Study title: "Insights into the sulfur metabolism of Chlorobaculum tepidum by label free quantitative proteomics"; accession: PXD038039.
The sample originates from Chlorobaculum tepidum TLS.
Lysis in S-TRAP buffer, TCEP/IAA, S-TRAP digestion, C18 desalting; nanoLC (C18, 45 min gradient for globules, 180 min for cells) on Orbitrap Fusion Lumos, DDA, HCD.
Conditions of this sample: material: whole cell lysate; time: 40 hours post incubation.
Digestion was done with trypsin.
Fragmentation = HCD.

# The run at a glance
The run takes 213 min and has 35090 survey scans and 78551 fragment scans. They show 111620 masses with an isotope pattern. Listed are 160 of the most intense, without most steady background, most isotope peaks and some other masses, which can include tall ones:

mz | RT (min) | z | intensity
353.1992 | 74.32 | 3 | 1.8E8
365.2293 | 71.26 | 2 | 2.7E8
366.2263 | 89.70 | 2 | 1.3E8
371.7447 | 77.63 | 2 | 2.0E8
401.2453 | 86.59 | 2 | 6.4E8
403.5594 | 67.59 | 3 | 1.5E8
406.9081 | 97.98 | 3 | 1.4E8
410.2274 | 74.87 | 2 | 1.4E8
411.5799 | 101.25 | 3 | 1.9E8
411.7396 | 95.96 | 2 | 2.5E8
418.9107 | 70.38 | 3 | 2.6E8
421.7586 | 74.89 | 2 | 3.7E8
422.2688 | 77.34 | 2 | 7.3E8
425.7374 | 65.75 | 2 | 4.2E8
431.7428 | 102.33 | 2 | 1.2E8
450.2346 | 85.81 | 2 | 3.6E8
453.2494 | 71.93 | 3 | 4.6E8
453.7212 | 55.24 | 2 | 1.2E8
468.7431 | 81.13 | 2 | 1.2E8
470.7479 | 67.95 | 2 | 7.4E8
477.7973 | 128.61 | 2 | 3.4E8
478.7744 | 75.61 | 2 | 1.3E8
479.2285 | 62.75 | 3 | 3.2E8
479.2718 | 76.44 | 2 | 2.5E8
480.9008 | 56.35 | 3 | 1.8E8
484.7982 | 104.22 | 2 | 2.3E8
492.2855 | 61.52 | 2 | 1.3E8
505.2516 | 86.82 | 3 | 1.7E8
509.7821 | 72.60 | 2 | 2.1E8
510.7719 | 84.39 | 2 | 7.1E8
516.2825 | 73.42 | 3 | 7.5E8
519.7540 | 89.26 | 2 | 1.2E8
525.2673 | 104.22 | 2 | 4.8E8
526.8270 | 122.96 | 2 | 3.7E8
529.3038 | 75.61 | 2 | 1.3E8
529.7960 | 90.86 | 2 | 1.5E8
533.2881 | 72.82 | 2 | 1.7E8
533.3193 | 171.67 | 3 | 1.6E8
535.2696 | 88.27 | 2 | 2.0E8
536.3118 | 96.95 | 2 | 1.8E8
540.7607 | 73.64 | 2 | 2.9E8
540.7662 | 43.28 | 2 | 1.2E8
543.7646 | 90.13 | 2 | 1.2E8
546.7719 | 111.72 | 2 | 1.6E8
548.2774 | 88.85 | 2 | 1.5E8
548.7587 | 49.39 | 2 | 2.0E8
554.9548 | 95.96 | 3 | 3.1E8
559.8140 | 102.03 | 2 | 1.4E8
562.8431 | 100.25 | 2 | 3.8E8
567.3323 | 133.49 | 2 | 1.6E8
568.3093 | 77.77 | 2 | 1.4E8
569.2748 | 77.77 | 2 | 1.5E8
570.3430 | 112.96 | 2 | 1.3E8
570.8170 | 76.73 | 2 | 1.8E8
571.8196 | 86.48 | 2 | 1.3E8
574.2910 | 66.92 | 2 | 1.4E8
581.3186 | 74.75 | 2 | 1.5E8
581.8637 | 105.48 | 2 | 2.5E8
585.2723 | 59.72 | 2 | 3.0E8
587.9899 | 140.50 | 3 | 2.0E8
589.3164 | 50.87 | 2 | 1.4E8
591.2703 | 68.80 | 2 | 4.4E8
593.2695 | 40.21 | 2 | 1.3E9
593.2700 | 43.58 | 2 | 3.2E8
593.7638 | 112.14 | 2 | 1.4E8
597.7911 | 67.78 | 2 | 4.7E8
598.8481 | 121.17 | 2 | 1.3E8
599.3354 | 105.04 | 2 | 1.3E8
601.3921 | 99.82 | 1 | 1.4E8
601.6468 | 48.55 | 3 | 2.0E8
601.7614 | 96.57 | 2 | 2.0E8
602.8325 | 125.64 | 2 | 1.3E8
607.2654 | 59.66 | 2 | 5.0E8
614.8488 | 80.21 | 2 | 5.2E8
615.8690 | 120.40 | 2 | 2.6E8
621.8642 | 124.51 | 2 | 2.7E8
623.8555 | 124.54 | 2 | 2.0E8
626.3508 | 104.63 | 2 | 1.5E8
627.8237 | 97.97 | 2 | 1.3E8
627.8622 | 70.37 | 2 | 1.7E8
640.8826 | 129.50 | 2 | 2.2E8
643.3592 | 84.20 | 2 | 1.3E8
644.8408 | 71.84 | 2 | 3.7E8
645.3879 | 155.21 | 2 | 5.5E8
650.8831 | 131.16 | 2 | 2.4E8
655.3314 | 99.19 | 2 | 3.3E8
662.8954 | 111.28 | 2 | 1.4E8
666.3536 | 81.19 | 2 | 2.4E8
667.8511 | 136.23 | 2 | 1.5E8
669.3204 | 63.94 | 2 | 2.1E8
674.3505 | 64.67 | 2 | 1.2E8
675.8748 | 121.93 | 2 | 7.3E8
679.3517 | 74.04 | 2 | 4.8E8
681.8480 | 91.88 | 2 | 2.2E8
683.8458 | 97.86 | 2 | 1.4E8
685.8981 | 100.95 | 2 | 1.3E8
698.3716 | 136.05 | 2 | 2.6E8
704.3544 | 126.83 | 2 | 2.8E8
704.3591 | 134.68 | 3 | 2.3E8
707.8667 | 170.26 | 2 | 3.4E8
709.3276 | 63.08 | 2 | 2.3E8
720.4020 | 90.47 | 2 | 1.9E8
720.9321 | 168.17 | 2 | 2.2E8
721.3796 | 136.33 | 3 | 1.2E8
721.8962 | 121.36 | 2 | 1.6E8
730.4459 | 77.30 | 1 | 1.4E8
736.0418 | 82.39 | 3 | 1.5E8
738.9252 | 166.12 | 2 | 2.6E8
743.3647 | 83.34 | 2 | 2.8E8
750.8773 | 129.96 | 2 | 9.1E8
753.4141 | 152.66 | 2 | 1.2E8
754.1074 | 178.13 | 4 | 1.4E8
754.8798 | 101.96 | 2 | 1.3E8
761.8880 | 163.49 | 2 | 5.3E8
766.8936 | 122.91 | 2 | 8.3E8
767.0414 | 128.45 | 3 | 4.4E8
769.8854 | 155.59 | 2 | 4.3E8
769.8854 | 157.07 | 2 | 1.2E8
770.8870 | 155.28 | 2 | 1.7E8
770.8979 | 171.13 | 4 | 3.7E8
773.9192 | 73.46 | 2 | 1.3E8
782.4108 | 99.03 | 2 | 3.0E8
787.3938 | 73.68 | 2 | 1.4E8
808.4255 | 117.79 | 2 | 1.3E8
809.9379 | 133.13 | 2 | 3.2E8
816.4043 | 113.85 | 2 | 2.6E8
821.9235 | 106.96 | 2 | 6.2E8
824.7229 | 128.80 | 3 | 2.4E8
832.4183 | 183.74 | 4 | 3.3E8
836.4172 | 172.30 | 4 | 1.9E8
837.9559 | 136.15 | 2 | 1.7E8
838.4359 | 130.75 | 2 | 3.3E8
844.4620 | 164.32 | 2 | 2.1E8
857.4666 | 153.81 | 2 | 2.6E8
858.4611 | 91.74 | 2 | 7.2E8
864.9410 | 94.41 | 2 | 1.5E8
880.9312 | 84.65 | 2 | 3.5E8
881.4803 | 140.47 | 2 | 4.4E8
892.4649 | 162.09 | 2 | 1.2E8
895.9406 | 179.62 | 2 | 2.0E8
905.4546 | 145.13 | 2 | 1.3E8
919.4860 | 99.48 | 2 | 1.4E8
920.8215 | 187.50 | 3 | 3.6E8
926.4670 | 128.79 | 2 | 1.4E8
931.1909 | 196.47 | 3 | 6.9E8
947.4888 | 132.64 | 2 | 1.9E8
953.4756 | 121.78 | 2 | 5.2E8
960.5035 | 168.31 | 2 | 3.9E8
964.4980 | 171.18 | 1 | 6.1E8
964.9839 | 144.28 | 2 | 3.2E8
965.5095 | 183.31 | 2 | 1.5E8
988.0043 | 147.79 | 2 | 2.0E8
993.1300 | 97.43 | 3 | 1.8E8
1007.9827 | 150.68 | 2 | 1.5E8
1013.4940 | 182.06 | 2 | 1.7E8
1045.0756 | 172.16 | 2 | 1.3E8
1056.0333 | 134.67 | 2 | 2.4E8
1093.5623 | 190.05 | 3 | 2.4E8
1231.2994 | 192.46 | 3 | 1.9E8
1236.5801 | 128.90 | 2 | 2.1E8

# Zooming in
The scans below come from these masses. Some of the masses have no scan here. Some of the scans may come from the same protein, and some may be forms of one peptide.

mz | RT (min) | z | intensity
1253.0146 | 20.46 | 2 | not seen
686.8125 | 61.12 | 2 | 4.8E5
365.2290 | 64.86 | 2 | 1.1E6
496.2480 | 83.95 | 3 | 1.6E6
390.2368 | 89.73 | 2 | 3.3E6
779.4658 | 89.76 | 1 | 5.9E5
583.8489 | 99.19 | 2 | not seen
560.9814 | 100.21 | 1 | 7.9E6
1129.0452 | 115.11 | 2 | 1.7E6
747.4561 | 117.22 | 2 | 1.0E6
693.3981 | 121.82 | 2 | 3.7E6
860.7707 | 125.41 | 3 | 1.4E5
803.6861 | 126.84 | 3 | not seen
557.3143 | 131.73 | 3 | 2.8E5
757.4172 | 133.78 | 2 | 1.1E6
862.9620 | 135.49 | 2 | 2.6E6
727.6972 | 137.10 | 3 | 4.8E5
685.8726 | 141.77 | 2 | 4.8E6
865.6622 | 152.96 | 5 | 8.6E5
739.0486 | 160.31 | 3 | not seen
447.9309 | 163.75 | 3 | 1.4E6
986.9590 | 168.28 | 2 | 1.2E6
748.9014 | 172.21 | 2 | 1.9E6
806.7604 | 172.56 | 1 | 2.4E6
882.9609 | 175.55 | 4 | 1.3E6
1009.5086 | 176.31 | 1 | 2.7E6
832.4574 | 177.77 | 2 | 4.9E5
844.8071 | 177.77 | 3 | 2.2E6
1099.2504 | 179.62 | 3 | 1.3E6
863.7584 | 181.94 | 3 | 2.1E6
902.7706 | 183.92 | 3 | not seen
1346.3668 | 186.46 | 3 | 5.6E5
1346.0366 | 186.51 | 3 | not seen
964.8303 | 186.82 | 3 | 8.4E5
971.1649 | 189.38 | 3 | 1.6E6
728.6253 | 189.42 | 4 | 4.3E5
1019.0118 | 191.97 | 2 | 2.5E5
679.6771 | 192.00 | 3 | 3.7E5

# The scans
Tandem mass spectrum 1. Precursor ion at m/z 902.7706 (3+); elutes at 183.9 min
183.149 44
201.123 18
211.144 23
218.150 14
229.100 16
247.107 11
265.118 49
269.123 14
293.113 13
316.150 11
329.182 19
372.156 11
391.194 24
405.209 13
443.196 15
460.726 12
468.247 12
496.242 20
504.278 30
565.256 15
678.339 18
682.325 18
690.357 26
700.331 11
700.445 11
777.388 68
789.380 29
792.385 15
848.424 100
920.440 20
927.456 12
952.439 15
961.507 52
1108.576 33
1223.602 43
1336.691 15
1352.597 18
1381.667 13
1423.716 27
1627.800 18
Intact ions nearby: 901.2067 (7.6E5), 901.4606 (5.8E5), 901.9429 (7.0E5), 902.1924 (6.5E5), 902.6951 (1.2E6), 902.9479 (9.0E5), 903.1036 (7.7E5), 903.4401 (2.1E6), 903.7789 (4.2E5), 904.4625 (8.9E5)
Peptide candidates:
1. EYPMAHQINQASLDFLASWLSER, probability 99%
Assigned peaks: int SL 201.123, int PM 229.100, a2 265.118, b2 293.113, int SLD 316.150, b3-H2O 372.156, y3 391.194, y4 504.278, int PMAHQ 565.256, int PMAHQI 678.339, y5 690.357, y6 777.388, y7 848.424, b8-H2O 952.439, y8 961.507, y9 1108.576, y10 1223.602, y11 1336.691, b12-H2O 1352.597, y12 1423.716

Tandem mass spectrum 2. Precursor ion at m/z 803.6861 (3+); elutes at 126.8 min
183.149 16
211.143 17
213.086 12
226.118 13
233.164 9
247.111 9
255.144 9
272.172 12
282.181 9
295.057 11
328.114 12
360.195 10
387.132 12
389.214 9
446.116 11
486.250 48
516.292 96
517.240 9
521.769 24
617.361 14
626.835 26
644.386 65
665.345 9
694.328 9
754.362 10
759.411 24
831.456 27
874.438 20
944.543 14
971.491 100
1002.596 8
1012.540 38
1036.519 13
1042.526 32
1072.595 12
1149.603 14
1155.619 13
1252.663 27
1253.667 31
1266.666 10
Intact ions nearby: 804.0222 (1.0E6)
Peptide candidates: none found

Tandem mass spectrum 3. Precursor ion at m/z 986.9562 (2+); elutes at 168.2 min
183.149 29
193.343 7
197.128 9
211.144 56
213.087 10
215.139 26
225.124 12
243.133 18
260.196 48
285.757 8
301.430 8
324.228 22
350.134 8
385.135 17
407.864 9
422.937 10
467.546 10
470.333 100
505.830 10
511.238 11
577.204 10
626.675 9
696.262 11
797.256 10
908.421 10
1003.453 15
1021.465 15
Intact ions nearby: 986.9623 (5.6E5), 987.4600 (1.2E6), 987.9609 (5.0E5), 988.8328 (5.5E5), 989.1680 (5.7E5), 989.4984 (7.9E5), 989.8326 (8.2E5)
Peptide candidates: unidentified

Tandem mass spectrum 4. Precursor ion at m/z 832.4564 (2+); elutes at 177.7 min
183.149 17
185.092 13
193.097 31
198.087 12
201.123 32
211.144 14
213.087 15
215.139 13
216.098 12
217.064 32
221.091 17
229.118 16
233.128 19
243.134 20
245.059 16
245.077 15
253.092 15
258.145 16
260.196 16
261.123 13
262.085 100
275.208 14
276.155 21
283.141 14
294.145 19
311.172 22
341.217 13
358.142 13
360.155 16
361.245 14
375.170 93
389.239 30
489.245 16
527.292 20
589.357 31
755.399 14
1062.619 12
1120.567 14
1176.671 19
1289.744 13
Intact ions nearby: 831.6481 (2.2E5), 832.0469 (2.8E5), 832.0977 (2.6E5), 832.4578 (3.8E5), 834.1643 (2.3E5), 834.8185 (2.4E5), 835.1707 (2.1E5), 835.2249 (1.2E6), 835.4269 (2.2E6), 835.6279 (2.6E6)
Peptide candidates:
1. M(+15.99)NLLNFNLVTVLEK, probability 99%
Assigned peaks: b2-CH4SO 198.087, int VT 201.123, int LE-CO 215.139, int LE 243.134, b2-NH3 245.059, y2-H2O 258.145, b2 262.085, y2 276.155, b3-CH4SO 311.172, int NLL 341.217, b3-NH3 358.142, b3 375.170, y3 389.239, int LNFN 489.245, y5 589.357, y9 1062.619, y10 1176.671, y11 1289.744

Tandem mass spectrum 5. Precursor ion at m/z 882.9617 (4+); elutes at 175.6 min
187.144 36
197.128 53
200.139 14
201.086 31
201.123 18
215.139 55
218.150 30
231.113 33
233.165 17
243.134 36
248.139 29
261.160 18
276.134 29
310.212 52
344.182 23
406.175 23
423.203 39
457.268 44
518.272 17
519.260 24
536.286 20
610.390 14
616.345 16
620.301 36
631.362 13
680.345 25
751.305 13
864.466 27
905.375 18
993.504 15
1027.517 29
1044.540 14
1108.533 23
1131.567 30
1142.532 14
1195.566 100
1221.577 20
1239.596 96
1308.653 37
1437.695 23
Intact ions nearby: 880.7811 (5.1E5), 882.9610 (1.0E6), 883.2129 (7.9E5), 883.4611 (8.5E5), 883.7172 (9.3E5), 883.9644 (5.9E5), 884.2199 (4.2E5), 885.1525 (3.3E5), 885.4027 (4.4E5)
Peptide candidates:
1. QFFLITAKPVLFAANVAETDLPDGNEHTATVAK, probability 60%
2. other, probability 40%
Assigned peaks: y2-H2O 200.139, y2-NH3 201.123, y2 218.150, a2 248.139, b2 276.134, int PVL 310.212, b3-NH3 406.175, b3 423.203, b4-H2O 518.272, b4-NH3 519.260, b4 536.286, y12 2+ 620.301, b5-H2O 631.362, y10 1027.517, y11 1142.532, y12-H2O 1221.577, y12 1239.596

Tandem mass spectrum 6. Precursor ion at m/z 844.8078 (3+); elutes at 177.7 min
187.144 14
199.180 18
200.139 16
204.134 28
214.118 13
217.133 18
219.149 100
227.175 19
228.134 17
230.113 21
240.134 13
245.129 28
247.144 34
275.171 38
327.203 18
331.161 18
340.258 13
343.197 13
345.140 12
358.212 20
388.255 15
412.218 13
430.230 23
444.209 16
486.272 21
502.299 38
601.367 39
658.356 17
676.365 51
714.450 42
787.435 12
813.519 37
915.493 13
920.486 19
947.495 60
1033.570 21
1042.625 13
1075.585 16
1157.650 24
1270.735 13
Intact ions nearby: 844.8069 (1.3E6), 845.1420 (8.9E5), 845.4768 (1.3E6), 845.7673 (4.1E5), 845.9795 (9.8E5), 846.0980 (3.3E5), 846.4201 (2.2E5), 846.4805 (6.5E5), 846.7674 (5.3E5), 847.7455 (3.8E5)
Peptide candidates:
1. FVSDKVPFLQTLDTQVIVNIAGK, probability 99%
Assigned peaks: int QV-CO 200.139, y2 204.134, int VN 214.118, int PF-CO 217.133, a2 219.149, int QV 228.134, int QT 230.113, int PF 245.129, b2 247.144, y3 275.171, int IVN 327.203, int SDK 331.161, int DKV 343.197, int DTQ 345.140, int PFL 358.212, y4 388.255, int VSDK 430.230, int DTQV 444.209, int PFLQ 486.272, y5 502.299, y6 601.367, b6-H2O 658.356, b6 676.365, y7 714.450, y8 813.519, b8 920.486, b9 1033.570, y10 1042.625, y11 1157.650, y12 1270.735

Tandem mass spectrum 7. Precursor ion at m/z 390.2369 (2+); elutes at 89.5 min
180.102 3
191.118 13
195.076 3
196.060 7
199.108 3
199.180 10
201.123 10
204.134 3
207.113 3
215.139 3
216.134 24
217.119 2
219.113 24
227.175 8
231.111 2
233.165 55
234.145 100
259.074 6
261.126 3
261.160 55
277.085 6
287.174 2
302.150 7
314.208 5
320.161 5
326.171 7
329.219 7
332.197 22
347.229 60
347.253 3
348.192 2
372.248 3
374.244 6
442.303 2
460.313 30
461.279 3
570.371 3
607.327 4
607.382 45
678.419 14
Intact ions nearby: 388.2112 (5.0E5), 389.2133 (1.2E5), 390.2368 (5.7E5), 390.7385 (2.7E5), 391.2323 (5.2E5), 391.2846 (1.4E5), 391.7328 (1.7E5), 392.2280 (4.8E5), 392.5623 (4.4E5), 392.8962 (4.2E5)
Peptide candidates:
1. TAFLLSK, probability 99%
Assigned peaks: int AF-CO 191.118, int LL-CO 199.180, int LS 201.123, y2-H2O 216.134, y2-NH3 217.119, int AF 219.113, int LL 227.175, int FL-CO 233.165, y2 234.145, int FL 261.160, b3-H2O 302.150, int LLS 314.208, b3 320.161, y3-H2O 329.219, int AFL 332.197, y3 347.229, int FLL 374.244, y4-H2O 442.303, y4 460.313, int FLLS 461.279, y5 607.382, y6 678.419

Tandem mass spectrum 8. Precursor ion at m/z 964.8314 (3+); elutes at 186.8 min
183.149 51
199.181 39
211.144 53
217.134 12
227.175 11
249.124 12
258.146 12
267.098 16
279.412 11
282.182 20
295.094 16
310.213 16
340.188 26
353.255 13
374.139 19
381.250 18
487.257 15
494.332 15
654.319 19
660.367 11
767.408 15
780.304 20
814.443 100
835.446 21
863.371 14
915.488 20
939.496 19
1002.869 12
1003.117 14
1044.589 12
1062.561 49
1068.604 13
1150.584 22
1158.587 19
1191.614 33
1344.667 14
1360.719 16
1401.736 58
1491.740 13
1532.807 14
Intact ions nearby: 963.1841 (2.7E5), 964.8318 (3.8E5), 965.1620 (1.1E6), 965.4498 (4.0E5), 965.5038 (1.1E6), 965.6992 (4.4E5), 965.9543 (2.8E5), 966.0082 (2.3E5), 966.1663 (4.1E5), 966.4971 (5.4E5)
Peptide candidates:
1. APLVLAPEM(+15.99)YGWFPIEFTPGGITVDR, probability 90%
Assigned peaks: int PL-CO 183.149, int PL 211.144, int FT 249.124, b3 282.182, int PLV 310.213, int PIE 340.188, a4 353.255, int PEM(+15.99) 374.139, b4 381.250, int FPIE 487.257, b5 494.332, y6 660.367, int PEM(+15.99)YGW 780.304, y8 814.443, y9 915.488, y10 1062.561, b11 1158.587, y11 1191.614, b12 1344.667, y13 1401.736, b13 1491.740

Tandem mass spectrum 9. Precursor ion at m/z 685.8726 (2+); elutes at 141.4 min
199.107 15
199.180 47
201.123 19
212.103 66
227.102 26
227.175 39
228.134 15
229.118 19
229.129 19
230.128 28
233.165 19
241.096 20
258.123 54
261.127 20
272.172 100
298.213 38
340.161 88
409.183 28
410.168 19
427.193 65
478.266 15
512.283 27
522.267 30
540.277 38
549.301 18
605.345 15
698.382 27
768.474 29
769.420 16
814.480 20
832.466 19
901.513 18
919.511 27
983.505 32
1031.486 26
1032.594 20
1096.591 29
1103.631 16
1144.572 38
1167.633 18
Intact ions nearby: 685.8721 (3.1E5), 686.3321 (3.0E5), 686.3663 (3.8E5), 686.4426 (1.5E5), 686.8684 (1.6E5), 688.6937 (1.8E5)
Peptide candidates:
1. DLIM(+15.99)LAPTLDPR, probability 90%
Assigned peaks: a2 201.123, b2 229.118, y2 272.172, y6 698.382, y7 769.420

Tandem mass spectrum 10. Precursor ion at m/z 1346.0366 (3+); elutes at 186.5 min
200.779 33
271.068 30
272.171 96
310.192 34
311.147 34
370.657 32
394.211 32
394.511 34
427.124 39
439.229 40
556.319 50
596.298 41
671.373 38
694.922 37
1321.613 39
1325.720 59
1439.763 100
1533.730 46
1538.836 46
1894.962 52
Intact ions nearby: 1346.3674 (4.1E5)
Peptide candidates:
1. IAFTTDTYVVSPIFFPGGNIGDLAVNGTVNDLAVGGAVPR isolated at M+1, probability 60%
2. other, probability 40%
Assigned peaks: y2 272.171, int PGGNI 439.229, y6 556.319, y14 1325.720, y15 1439.763, y16 1538.836

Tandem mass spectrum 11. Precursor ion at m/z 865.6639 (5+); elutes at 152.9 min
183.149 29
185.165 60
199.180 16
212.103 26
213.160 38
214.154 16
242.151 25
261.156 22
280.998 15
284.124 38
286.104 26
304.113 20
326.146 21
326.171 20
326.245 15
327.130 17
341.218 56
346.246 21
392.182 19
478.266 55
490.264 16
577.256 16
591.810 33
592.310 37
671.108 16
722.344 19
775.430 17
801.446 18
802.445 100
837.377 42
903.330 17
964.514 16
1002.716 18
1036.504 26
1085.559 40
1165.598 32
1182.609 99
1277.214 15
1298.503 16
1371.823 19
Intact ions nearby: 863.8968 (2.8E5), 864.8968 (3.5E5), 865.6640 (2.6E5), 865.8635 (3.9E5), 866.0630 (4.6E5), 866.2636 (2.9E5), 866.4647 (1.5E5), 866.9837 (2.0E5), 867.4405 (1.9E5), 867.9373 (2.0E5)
Peptide candidates: unidentified

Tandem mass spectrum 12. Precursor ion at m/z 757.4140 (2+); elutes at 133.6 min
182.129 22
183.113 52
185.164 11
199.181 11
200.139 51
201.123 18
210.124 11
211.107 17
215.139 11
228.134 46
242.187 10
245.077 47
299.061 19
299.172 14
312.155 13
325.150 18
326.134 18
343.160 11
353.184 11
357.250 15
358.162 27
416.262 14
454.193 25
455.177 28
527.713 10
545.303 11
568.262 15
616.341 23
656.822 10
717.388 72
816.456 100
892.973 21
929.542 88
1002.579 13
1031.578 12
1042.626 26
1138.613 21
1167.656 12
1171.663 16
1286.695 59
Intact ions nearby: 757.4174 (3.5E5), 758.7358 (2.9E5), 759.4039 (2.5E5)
Peptide candidates:
1. QVDELLVTAEQLR, probability 99%
Assigned peaks: int VT-H2O 183.113, a2 200.139, int VT 201.123, b2-H2O 210.124, b2-NH3 211.107, b2 228.134, int DE 245.077, b3-H2O 325.150, b3-NH3 326.134, b3 343.160, int DEL 358.162, y3 416.262, b4-H2O 454.193, b4-NH3 455.177, y4 545.303, b5-NH3 568.262, y5 616.341, y6 717.388, y7 816.456, y8 929.542, y9 1042.626, y10 1171.663, y11 1286.695

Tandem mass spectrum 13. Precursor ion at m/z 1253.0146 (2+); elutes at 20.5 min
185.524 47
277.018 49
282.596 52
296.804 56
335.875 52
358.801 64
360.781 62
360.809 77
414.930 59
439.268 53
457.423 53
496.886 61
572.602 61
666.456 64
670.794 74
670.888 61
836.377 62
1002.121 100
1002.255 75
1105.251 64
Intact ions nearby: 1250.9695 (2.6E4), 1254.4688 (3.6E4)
Peptide candidates: no reliable match

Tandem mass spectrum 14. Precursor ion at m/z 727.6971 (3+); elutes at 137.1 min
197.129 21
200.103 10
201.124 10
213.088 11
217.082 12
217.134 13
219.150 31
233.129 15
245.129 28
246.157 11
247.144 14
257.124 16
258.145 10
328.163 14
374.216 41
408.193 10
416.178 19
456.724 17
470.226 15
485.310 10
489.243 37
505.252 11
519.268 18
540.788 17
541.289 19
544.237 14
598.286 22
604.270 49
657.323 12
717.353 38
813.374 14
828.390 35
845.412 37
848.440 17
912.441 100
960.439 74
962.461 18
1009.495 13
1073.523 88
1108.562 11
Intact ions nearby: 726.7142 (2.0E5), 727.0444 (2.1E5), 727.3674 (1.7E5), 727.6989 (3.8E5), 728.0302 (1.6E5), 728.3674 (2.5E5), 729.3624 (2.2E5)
Peptide candidates:
1. VFM(+15.99)PHLGNPVLDQLDDQAR, probability 99%
Assigned peaks: int PV 197.129, int QA 200.103, a2 219.150, y2 246.157, b2 247.144, y3 374.216, b8 2+ 456.724, y4 489.243, b9 2+ 505.252, int PHLGN 519.268, y5 604.270, y6 717.353, y7-NH3 828.390, y7 845.412, b8-CH4SO 848.440, b8 912.441, y8 960.439, b9 1009.495, y9 1073.523, b10 1108.562

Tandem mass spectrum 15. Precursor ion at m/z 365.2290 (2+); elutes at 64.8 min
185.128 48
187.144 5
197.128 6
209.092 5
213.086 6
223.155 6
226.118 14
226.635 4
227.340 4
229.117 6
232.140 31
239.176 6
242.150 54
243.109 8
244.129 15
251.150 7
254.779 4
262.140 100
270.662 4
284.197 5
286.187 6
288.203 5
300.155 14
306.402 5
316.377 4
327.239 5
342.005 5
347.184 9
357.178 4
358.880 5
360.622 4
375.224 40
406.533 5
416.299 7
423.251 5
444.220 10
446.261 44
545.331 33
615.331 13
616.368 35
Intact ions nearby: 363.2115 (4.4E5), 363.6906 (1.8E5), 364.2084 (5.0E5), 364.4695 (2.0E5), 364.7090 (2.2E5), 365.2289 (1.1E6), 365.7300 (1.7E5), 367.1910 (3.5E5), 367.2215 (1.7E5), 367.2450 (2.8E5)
Peptide candidates:
1. IAVAIDK, probability 99%
Assigned peaks: b2 185.128, int ID 229.117, int AVA 242.150, y2-H2O 244.129, y2 262.140, b3 284.197, int AID 300.155, y3 375.224, y4 446.261, y5 545.331, y6 616.368

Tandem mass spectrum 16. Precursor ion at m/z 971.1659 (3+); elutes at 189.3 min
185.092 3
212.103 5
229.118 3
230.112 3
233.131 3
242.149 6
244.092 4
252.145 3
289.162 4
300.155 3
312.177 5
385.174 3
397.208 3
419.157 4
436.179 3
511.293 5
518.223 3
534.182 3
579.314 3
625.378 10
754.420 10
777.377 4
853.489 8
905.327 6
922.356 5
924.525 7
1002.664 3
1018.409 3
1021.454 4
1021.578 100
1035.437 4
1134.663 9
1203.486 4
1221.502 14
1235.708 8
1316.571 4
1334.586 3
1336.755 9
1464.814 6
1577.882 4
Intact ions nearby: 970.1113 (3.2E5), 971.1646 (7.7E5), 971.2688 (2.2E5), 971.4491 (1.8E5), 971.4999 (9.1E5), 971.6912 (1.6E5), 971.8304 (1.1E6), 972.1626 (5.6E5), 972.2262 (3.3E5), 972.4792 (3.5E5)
Peptide candidates:
1. QDGYSNQEIADILQTTIPAVESLIHR, probability 99%
Assigned peaks: int QT-H2O 212.103, int DI 229.118, int QT 230.112, int LQ 242.149, b2 244.092, int IAD 300.155, y2 312.177, int PAVE 397.208, y9 2+ 511.293, b5-NH3 534.182, y5 625.378, y6 754.420, y7 853.489, b8-NH3 905.327, b8 922.356, y8 924.525, b9-NH3 1018.409, y9 1021.578, b9 1035.437, y10 1134.663, b11-H2O 1203.486, b11 1221.502, y11 1235.708, b12-H2O 1316.571, b12 1334.586, y12 1336.755, y13 1464.814

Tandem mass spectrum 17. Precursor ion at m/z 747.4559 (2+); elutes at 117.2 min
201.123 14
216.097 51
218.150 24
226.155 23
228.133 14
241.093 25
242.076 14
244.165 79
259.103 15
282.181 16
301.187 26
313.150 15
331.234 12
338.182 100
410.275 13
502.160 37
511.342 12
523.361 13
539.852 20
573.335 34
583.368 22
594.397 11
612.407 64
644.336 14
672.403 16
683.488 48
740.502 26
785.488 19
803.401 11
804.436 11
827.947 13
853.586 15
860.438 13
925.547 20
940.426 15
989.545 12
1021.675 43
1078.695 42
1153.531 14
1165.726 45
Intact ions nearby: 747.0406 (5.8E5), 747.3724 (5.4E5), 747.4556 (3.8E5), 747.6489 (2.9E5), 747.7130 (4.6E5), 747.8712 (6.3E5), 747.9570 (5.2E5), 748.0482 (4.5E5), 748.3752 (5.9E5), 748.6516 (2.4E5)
Peptide candidates:
1. TGGLSGPAIKPIALAK, probability 99%
Assigned peaks: y2-NH3 201.123, b3 216.097, y2 218.150, int KP 226.155, int GGL 228.133, int PAI 282.181, int SGPA 313.150, y3 331.234, int PAIK 410.275, y10 2+ 511.342, y11 2+ 539.852, b13-H2O 2+ 573.335, y12 2+ 583.368, y6 612.407, y7 740.502, y8 853.586, y10 1021.675, y11 1078.695, y12 1165.726

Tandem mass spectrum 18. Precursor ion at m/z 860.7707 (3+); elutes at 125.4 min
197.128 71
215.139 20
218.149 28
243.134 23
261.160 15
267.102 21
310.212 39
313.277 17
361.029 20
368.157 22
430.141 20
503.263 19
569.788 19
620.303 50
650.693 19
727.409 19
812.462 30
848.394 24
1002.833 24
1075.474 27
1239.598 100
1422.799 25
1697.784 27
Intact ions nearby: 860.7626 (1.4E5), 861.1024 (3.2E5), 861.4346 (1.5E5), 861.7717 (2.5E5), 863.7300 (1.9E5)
Peptide candidates:
1. PVLFAANVAETDLPDGNEHTATVAK, probability 90%
Assigned peaks: b2 197.128, y2 218.149, int LF 261.160, b3 310.212, int EHT 368.157, y12 2+ 620.303, y7 727.409, b8 812.462, y12 1239.598, y16 1697.784

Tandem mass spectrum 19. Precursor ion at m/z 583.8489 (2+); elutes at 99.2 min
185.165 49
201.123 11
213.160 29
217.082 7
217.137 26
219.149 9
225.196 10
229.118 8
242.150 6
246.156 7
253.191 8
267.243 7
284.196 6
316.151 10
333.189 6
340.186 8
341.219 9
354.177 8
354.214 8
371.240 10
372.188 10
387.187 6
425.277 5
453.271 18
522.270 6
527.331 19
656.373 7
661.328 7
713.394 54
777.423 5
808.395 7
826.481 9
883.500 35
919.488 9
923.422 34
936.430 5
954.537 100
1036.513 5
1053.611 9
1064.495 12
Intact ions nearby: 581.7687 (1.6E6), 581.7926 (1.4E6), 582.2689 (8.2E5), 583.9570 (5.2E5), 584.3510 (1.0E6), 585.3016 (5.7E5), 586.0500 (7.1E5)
Peptide candidates:
1. IVAGLGEGVPVR, probability 99%
Assigned peaks: a2 185.165, b2 213.160, int AGL 242.150, b3 284.196, b4 341.219, y3-NH3 354.214, y3 371.240, y5 527.331, y6 656.373, y7 713.394, y8 826.481, y9 883.500, y10 954.537, y11 1053.611
Likely also present: IDSEIKQNNWFEAR, 3+, precursor 583.96. Ions: b2 229.118, y2 246.156, b3 316.151, y4 522.270, y7 936.430, y8 1064.495

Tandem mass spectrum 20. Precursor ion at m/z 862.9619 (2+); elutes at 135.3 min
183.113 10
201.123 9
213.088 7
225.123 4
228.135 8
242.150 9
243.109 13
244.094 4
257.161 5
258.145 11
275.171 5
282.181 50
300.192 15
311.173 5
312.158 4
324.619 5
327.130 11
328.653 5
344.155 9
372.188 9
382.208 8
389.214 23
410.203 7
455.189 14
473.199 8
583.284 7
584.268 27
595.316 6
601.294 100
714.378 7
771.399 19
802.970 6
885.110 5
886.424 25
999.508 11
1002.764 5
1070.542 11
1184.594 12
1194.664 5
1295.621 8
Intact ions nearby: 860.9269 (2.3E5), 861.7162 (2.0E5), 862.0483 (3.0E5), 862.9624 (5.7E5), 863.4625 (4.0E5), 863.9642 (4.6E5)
Peptide candidates:
1. LSVLQNALDGLPDNQK, probability 99%
Assigned peaks: b2-H2O 183.113, b2 201.123, int PD 213.088, int LQ 242.150, int QN 243.109, y2-H2O 257.161, y2-NH3 258.145, y2 275.171, b3-H2O 282.181, b3 300.192, int PDN 327.130, y3-NH3 372.188, y3 389.214, int PDNQ 455.189, y5-H2O 583.284, y5-NH3 584.268, y5 601.294, y6 714.378, y7 771.399, y8 886.424, y9 999.508, y10 1070.542, y11 1184.594, y12-NH3 1295.621

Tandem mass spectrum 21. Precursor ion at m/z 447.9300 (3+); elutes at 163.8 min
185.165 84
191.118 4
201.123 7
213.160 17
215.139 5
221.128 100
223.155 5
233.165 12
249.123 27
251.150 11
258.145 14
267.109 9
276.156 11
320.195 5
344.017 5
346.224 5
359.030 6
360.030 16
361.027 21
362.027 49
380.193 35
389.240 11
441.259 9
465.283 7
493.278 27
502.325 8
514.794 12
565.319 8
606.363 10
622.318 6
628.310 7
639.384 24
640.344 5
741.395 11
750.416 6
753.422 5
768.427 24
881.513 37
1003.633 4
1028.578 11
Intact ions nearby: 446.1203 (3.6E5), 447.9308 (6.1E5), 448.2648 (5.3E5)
Peptide candidates:
1. LVTFLEHLIEK, probability 99%
Assigned peaks: a2 185.165, int VT 201.123, b2 213.160, int TF-CO 221.128, int HL-CO 223.155, int TF 249.123, int HL 251.150, y2-H2O 258.145, int EH 267.109, y2 276.156, y5 2+ 320.195, int LEH 380.193, y3 389.240, y7 2+ 441.259, int LEHL 493.278, y4 502.325, y8 2+ 514.794, y9 2+ 565.319, y5 639.384, y6-H2O 750.416, y6 768.427, y7 881.513, y8 1028.578

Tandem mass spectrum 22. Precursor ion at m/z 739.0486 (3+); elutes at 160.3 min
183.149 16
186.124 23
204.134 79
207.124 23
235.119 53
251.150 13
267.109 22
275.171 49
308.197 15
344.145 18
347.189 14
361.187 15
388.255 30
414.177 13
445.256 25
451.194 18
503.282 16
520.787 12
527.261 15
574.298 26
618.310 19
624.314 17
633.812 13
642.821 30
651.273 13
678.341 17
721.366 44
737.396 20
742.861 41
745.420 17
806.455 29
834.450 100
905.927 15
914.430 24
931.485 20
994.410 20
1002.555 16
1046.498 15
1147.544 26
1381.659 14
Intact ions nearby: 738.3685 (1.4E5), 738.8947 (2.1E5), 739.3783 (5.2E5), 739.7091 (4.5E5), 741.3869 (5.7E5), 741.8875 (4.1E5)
Peptide candidates: unassigned

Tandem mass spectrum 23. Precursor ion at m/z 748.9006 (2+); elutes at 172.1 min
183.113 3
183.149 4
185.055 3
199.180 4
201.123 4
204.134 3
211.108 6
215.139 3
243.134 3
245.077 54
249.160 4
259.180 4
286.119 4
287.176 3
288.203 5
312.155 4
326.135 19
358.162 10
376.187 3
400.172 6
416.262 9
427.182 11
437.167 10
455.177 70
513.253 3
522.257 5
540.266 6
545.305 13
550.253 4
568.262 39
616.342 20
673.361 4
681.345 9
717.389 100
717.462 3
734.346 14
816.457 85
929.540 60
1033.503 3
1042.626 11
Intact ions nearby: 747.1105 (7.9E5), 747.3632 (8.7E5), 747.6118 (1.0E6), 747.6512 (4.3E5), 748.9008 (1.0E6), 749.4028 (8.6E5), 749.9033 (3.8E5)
Compared with scan 12, this peptide measures about 17.03 Da lighter. The peaks in common include scan 12's y3, y4, y5, y6, y7, y8 and y9. Moved by the same mass: scan 12's b2 to 211.108, b3 to 326.135.
Peptide candidates:
1. (-17.03)-QVDELLVTAEQLR, probability 99%
Assigned peaks: a2 183.113, int VT 201.123, b2 211.108, int EL-CO 215.139, int EL 243.134, int DE 245.077, y2 288.203, b3 326.135, int DEL 358.162, y3 416.262, a4 427.182, b4-H2O 437.167, b4 455.177, a5 540.266, y4 545.305, b5-H2O 550.253, b5 568.262, y5 616.342, b6 681.345, y6 717.389, y7 816.457, y8 929.540, y9 1042.626

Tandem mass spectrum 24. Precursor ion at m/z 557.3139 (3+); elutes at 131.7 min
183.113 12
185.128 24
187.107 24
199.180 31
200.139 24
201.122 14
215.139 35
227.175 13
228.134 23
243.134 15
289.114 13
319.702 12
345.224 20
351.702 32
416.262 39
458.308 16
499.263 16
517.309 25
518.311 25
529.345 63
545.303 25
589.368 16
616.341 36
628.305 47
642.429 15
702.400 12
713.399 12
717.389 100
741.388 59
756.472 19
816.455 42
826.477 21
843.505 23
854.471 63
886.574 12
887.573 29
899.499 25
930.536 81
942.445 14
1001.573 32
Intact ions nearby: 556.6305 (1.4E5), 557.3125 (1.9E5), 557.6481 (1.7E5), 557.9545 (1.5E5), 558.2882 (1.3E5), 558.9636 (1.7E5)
Compared with scan 12, the neutral mass is about 156.11 Da heavier. Recurring here: that scan's y3, y4, y5, y6 and y7. Moved by the same mass: scan 12's b3 to 499.263 (b4 here).
Peptide candidates:
1. RQVDELLVTAEQLR, probability 99%
Assigned peaks: y3 416.262, b4 499.263, y4 545.303, y5 616.341, b5 628.305, y6 717.389, b6 741.388, y7 816.455, a7 826.477, b7 854.471

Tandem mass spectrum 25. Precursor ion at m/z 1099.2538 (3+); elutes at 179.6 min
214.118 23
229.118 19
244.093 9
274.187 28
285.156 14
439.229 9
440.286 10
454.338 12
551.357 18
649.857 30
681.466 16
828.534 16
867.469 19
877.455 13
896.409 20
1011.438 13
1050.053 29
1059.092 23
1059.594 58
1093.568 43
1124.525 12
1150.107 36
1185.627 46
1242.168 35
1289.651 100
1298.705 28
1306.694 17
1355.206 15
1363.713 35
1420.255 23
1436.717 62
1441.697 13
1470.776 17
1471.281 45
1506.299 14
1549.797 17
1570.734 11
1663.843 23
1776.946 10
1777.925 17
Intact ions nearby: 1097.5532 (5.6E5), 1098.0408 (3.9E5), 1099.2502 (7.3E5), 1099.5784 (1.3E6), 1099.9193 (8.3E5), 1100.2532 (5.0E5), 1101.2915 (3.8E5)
Peptide candidates:
1. GGVAATLNELALSSSVGIELDEATIPVREEVR, probability 90%
Assigned peaks: b3 214.118, int NE 244.093, y2 274.187, b4 285.156, b6-H2O 439.229, y11 2+ 649.857, y7-NH3 867.469, y19 2+ 1050.053, y20 2+ 1093.568, y21 2+ 1150.107, y22 2+ 1185.627, y23 2+ 1242.168, y11 1298.705, y24 2+ 1306.694, y25-NH3 2+ 1355.206, y25 2+ 1363.713, y26 2+ 1420.255, b16 1470.776, y28 2+ 1506.299
Likely also present: VELDGLEGFLIDASADETFR, 2+, precursor 1099.03. Ions: b2 229.118, y8 896.409, y9 1011.438, y10 1124.525, y13 1441.697, y14 1570.734

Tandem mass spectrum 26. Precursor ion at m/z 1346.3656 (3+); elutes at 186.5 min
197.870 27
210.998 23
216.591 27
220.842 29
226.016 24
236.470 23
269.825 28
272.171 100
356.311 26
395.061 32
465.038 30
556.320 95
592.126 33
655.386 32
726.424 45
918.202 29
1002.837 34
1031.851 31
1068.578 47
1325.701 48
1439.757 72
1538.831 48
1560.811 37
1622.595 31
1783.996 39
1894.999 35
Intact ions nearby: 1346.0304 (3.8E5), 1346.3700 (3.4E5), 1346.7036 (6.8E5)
Peptide candidates:
1. IAFTTDTYVVSPIFFPGGNIGDLAVNGTVNDLAVGGAVPR isolated at M+2, probability 45%
2. IAFTTDTYVVSPIFFPGGN(+0.98)IGDLAVNGTVNDLAVGGAVPR isolated at M+1, probability 15%
3. other, probability 40%
Assigned peaks, taking the likeliest candidate: y2 272.171, y6 556.320, y7 655.386, y8 726.424, y11 1068.578, y15 1439.757, y16 1538.831, y20 1894.999

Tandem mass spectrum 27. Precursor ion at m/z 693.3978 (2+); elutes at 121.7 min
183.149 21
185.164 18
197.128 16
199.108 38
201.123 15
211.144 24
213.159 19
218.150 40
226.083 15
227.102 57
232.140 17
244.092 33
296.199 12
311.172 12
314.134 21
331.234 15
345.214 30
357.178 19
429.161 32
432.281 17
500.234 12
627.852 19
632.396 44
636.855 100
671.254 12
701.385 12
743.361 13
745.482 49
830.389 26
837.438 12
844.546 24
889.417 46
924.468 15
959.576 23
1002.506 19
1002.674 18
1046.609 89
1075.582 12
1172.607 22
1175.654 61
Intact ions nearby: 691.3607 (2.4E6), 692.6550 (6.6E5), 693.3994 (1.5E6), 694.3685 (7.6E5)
Peptide candidates:
1. LPESDVLTVTIAK, probability 99%
Assigned peaks: a2 183.149, int VL-CO 185.164, int PE-CO 199.108, y2-NH3 201.123, b2 211.144, int VL 213.159, y2 218.150, int PE 227.102, int PES 314.134, y3 331.234, int PESD 429.161, y4 432.281, y12-H2O 2+ 627.852, y6 632.396, y12 2+ 636.855, y7 745.482, b8-H2O 837.438, y8 844.546, y9 959.576, y10 1046.609, y11 1175.654

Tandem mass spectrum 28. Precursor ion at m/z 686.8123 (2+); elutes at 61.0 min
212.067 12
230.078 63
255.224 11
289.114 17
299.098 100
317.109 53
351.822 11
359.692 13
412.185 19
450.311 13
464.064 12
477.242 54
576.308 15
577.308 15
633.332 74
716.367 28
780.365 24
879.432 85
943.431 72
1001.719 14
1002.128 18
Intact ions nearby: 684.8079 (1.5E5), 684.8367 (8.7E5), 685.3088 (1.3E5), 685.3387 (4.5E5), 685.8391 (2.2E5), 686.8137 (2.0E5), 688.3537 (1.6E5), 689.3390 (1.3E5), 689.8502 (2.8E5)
Peptide candidates:
1. DNSIYM(+15.99)GVSSQR, probability 99%
Assigned peaks: b2-H2O 212.067, b2 230.078, a3 289.114, b3-H2O 299.098, b3 317.109, b4-H2O 412.185, y4 477.242, y5 576.308, y6 633.332, y7-CH4SO 716.367, y7 780.365, y8-CH4SO 879.432, y8 943.431

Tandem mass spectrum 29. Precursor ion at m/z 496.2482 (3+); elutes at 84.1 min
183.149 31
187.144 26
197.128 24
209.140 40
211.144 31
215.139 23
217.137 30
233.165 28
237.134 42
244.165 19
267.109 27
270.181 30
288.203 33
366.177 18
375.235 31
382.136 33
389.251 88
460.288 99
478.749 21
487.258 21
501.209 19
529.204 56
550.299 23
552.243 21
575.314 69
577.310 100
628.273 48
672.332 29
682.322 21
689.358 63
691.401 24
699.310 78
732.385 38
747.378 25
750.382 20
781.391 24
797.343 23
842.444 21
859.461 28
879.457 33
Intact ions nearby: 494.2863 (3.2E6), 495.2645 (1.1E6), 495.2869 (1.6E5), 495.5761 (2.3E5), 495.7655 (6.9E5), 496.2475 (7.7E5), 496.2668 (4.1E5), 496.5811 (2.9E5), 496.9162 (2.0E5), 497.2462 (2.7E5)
Peptide candidates:
1. FDEHVAVNDATLR, probability 99%
Assigned peaks: int TL-CO 187.144, int TL-H2O 197.128, int HV-CO 209.140, int TL 215.139, int HV 237.134, int EH 267.109, int VAV 270.181, y2 288.203, int EHV 366.177, int DEH 382.136, y3 389.251, y4 460.288, a4 501.209, b4 529.204, y5 575.314, b5 628.273, y6-NH3 672.332, y6 689.358, b6 699.310, y8-NH3 842.444, y8 859.461

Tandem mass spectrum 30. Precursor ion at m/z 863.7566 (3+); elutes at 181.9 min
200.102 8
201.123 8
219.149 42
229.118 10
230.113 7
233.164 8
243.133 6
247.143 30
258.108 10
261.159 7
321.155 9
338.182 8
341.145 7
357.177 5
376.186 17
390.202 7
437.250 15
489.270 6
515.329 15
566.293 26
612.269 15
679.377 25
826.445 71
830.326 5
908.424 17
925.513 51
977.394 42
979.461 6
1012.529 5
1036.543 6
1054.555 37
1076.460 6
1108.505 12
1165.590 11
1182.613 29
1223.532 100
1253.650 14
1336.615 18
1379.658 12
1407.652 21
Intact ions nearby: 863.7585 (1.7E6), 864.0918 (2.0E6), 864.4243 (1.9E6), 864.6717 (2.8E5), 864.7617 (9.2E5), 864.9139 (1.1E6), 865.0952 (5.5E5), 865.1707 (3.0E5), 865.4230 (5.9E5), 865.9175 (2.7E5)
Peptide candidates:
1. FVFNREDAEDLAQEVFIEVYR, probability 99%
Assigned peaks: int AQ 200.102, int DL-CO 201.123, a2 219.149, int DL 229.118, int QE-CO 230.113, int FI-CO 233.164, int IE 243.133, b2 247.143, int QE 258.108, int FI 261.159, y2-NH3 321.155, y2 338.182, int QEV 357.177, int EVF 376.186, int FIE 390.202, y3 437.250, int EVFI 489.270, y4 566.293, b10 2+ 612.269, y5 679.377, y6 826.445, b7 908.424, y7 925.513, b8 979.461, y8-H2O 1036.543, y8 1054.555, b9 1108.505, y9-NH3 1165.590, y9 1182.613, b10 1223.532, y10 1253.650, b11 1336.615, a12 1379.658, b12 1407.652

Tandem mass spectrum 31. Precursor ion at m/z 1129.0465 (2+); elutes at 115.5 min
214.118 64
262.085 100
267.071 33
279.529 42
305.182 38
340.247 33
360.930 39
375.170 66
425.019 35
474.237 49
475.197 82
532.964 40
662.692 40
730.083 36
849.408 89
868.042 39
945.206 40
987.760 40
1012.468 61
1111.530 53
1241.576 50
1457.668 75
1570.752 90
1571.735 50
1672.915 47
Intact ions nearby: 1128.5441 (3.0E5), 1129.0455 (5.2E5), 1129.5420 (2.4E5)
Peptide candidates: no confident match

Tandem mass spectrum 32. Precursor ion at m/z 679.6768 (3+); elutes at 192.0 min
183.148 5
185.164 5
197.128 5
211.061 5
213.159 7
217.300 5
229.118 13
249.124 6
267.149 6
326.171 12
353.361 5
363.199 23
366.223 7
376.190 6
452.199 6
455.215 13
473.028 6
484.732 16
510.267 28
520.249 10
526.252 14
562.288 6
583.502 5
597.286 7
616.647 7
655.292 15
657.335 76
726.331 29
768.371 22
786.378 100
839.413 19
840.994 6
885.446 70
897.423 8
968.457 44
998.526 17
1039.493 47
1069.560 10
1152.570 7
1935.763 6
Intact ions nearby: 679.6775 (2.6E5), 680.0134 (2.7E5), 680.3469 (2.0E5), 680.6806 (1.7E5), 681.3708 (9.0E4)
Peptide candidates:
1. APLDEAEIEALVEFFSTR, probability 98%
Assigned peaks: int LV-CO 185.164, int LV 213.159, int LD 229.118, int PLD 326.171, y3 363.199, int VEF 376.190, int PLDE 455.215, y4 510.267, b5 526.252, b6 597.286, int PLDEAE 655.292, y5 657.335, b7 726.331, y6-H2O 768.371, y6 786.378, b8 839.413, y7 885.446, b9 968.457, y8 998.526, b10 1039.493, y9 1069.560, b11 1152.570

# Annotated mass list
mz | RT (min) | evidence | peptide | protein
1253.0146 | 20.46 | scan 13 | unlabelled | -
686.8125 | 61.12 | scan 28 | DNSIYM(+15.99)GVSSQR | Biopolymer transporter ExbD (Q8KC41)
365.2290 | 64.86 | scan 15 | IAVAIDK | pyrDI
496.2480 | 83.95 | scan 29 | FDEHVAVNDATLR | Nitroreductase family protein (Q8KFI1)
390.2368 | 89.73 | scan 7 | TAFLLSK | RNA polymerase sigma factor (Q8KFP4)
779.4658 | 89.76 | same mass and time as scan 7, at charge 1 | TAFLLSK | RNA polymerase sigma factor (Q8KFP4)
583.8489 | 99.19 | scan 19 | IVAGLGEGVPVR | ychF
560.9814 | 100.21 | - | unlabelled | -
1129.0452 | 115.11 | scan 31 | unlabelled | -
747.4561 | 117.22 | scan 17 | TGGLSGPAIKPIALAK | pyrDI
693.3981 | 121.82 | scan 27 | LPESDVLTVTIAK | Biopolymer transporter ExbD (Q8KC41)
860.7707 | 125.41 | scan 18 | PVLFAANVAETDLPDGNEHTATVAK | ychF
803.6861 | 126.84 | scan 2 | unlabelled | -
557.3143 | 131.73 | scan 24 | RQVDELLVTAEQLR | Nitroreductase family protein (Q8KFI1)
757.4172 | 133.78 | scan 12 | QVDELLVTAEQLR | Nitroreductase family protein (Q8KFI1)
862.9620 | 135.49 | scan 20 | LSVLQNALDGLPDNQK | RNA polymerase sigma factor (Q8KFP4)
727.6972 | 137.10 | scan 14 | VFM(+15.99)PHLGNPVLDQLDDQAR | hypE
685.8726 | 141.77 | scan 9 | DLIM(+15.99)LAPTLDPR | Serine esterase (Q8KBD2)
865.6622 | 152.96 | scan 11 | unlabelled | -
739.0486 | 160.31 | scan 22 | unlabelled | -
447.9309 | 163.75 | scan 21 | LVTFLEHLIEK | Serine esterase (Q8KBD2)
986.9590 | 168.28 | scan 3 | unlabelled | -
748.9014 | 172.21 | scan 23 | (-17.03)-QVDELLVTAEQLR | Nitroreductase family protein (Q8KFI1)
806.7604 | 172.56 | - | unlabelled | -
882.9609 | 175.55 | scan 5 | QFFLITAKPVLFAANVAETDLPDGNEHTATVAK (uncertain) | ychF, if the peptide is right
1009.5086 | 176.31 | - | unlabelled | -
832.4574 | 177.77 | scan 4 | M(+15.99)NLLNFNLVTVLEK | Biopolymer transporter ExbD (Q8KC41)
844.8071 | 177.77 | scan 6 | FVSDKVPFLQTLDTQVIVNIAGK | pyrDI
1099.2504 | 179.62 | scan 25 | GGVAATLNELALSSSVGIELDEATIPVREEVR | hypE
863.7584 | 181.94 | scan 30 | FVFNREDAEDLAQEVFIEVYR | RNA polymerase sigma factor (Q8KFP4)
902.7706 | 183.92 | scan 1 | EYPMAHQINQASLDFLASWLSER | Serine esterase (Q8KBD2)
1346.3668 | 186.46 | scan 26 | IAFTTDTYVVSPIFFPGGNIGDLAVNGTVNDLAVGGAVPR isolated at M+2 (only a guess) | hypE, if the peptide is right
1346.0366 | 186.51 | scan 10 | IAFTTDTYVVSPIFFPGGNIGDLAVNGTVNDLAVGGAVPR isolated at M+1 (uncertain) | hypE, if the peptide is right
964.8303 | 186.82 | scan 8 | APLVLAPEM(+15.99)YGWFPIEFTPGGITVDR | Serine esterase (Q8KBD2)
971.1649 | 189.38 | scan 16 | QDGYSNQEIADILQTTIPAVESLIHR | RNA polymerase sigma factor (Q8KFP4)
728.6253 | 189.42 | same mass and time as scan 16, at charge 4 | QDGYSNQEIADILQTTIPAVESLIHR | RNA polymerase sigma factor (Q8KFP4)
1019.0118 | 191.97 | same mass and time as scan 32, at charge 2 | APLDEAEIEALVEFFSTR | miaA
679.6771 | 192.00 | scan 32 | APLDEAEIEALVEFFSTR | miaA

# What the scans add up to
- Scans 1, 8, 9 and 21: 4 peptides of Serine esterase (CT1856, Q8KBD2). These scans cover residues 48-59, 67-92, 102-112 and 206-228 of its 234 residues.
- Scans 4, 27 and 28: 3 peptides of Biopolymer transporter ExbD (CT1585, Q8KC41). These scans cover residues 54-78 and 161-174 of its 177 residues.
- Scans 6, 15 and 17: 3 peptides of Dihydroorotate dehydrogenase (pyrDI, Q8KC29). These scans cover residues 83-105, 214-229 and 280-286 of its 305 residues.
- Scans 7, 16, 20 and 30: 4 peptides of RNA polymerase sigma factor (CT0278, Q8KFP4). These scans cover residues 23-43 and 113-161 of its 178 residues.
- Scans 12, 23, 24 and 29: 3 peptides of Nitroreductase family protein (CT0345, Q8KFI1). These scans cover residues 27-39 and 193-206 of its 209 residues.
- Scans 14 and 25: 2 peptides of Hydrogenase expression/formation protein HypE (hypE, Q8KBJ5). These scans cover residues 35-53 and 234-265 of its 347 residues. Scans 10 and 26 may belong here too.
- Scans 18 and 19: 2 peptides of Ribosome-binding ATPase YchF (ychF, Q8KFN7). These scans cover residues 167-178 and 200-224 of its 363 residues. Scan 5 may belong here too.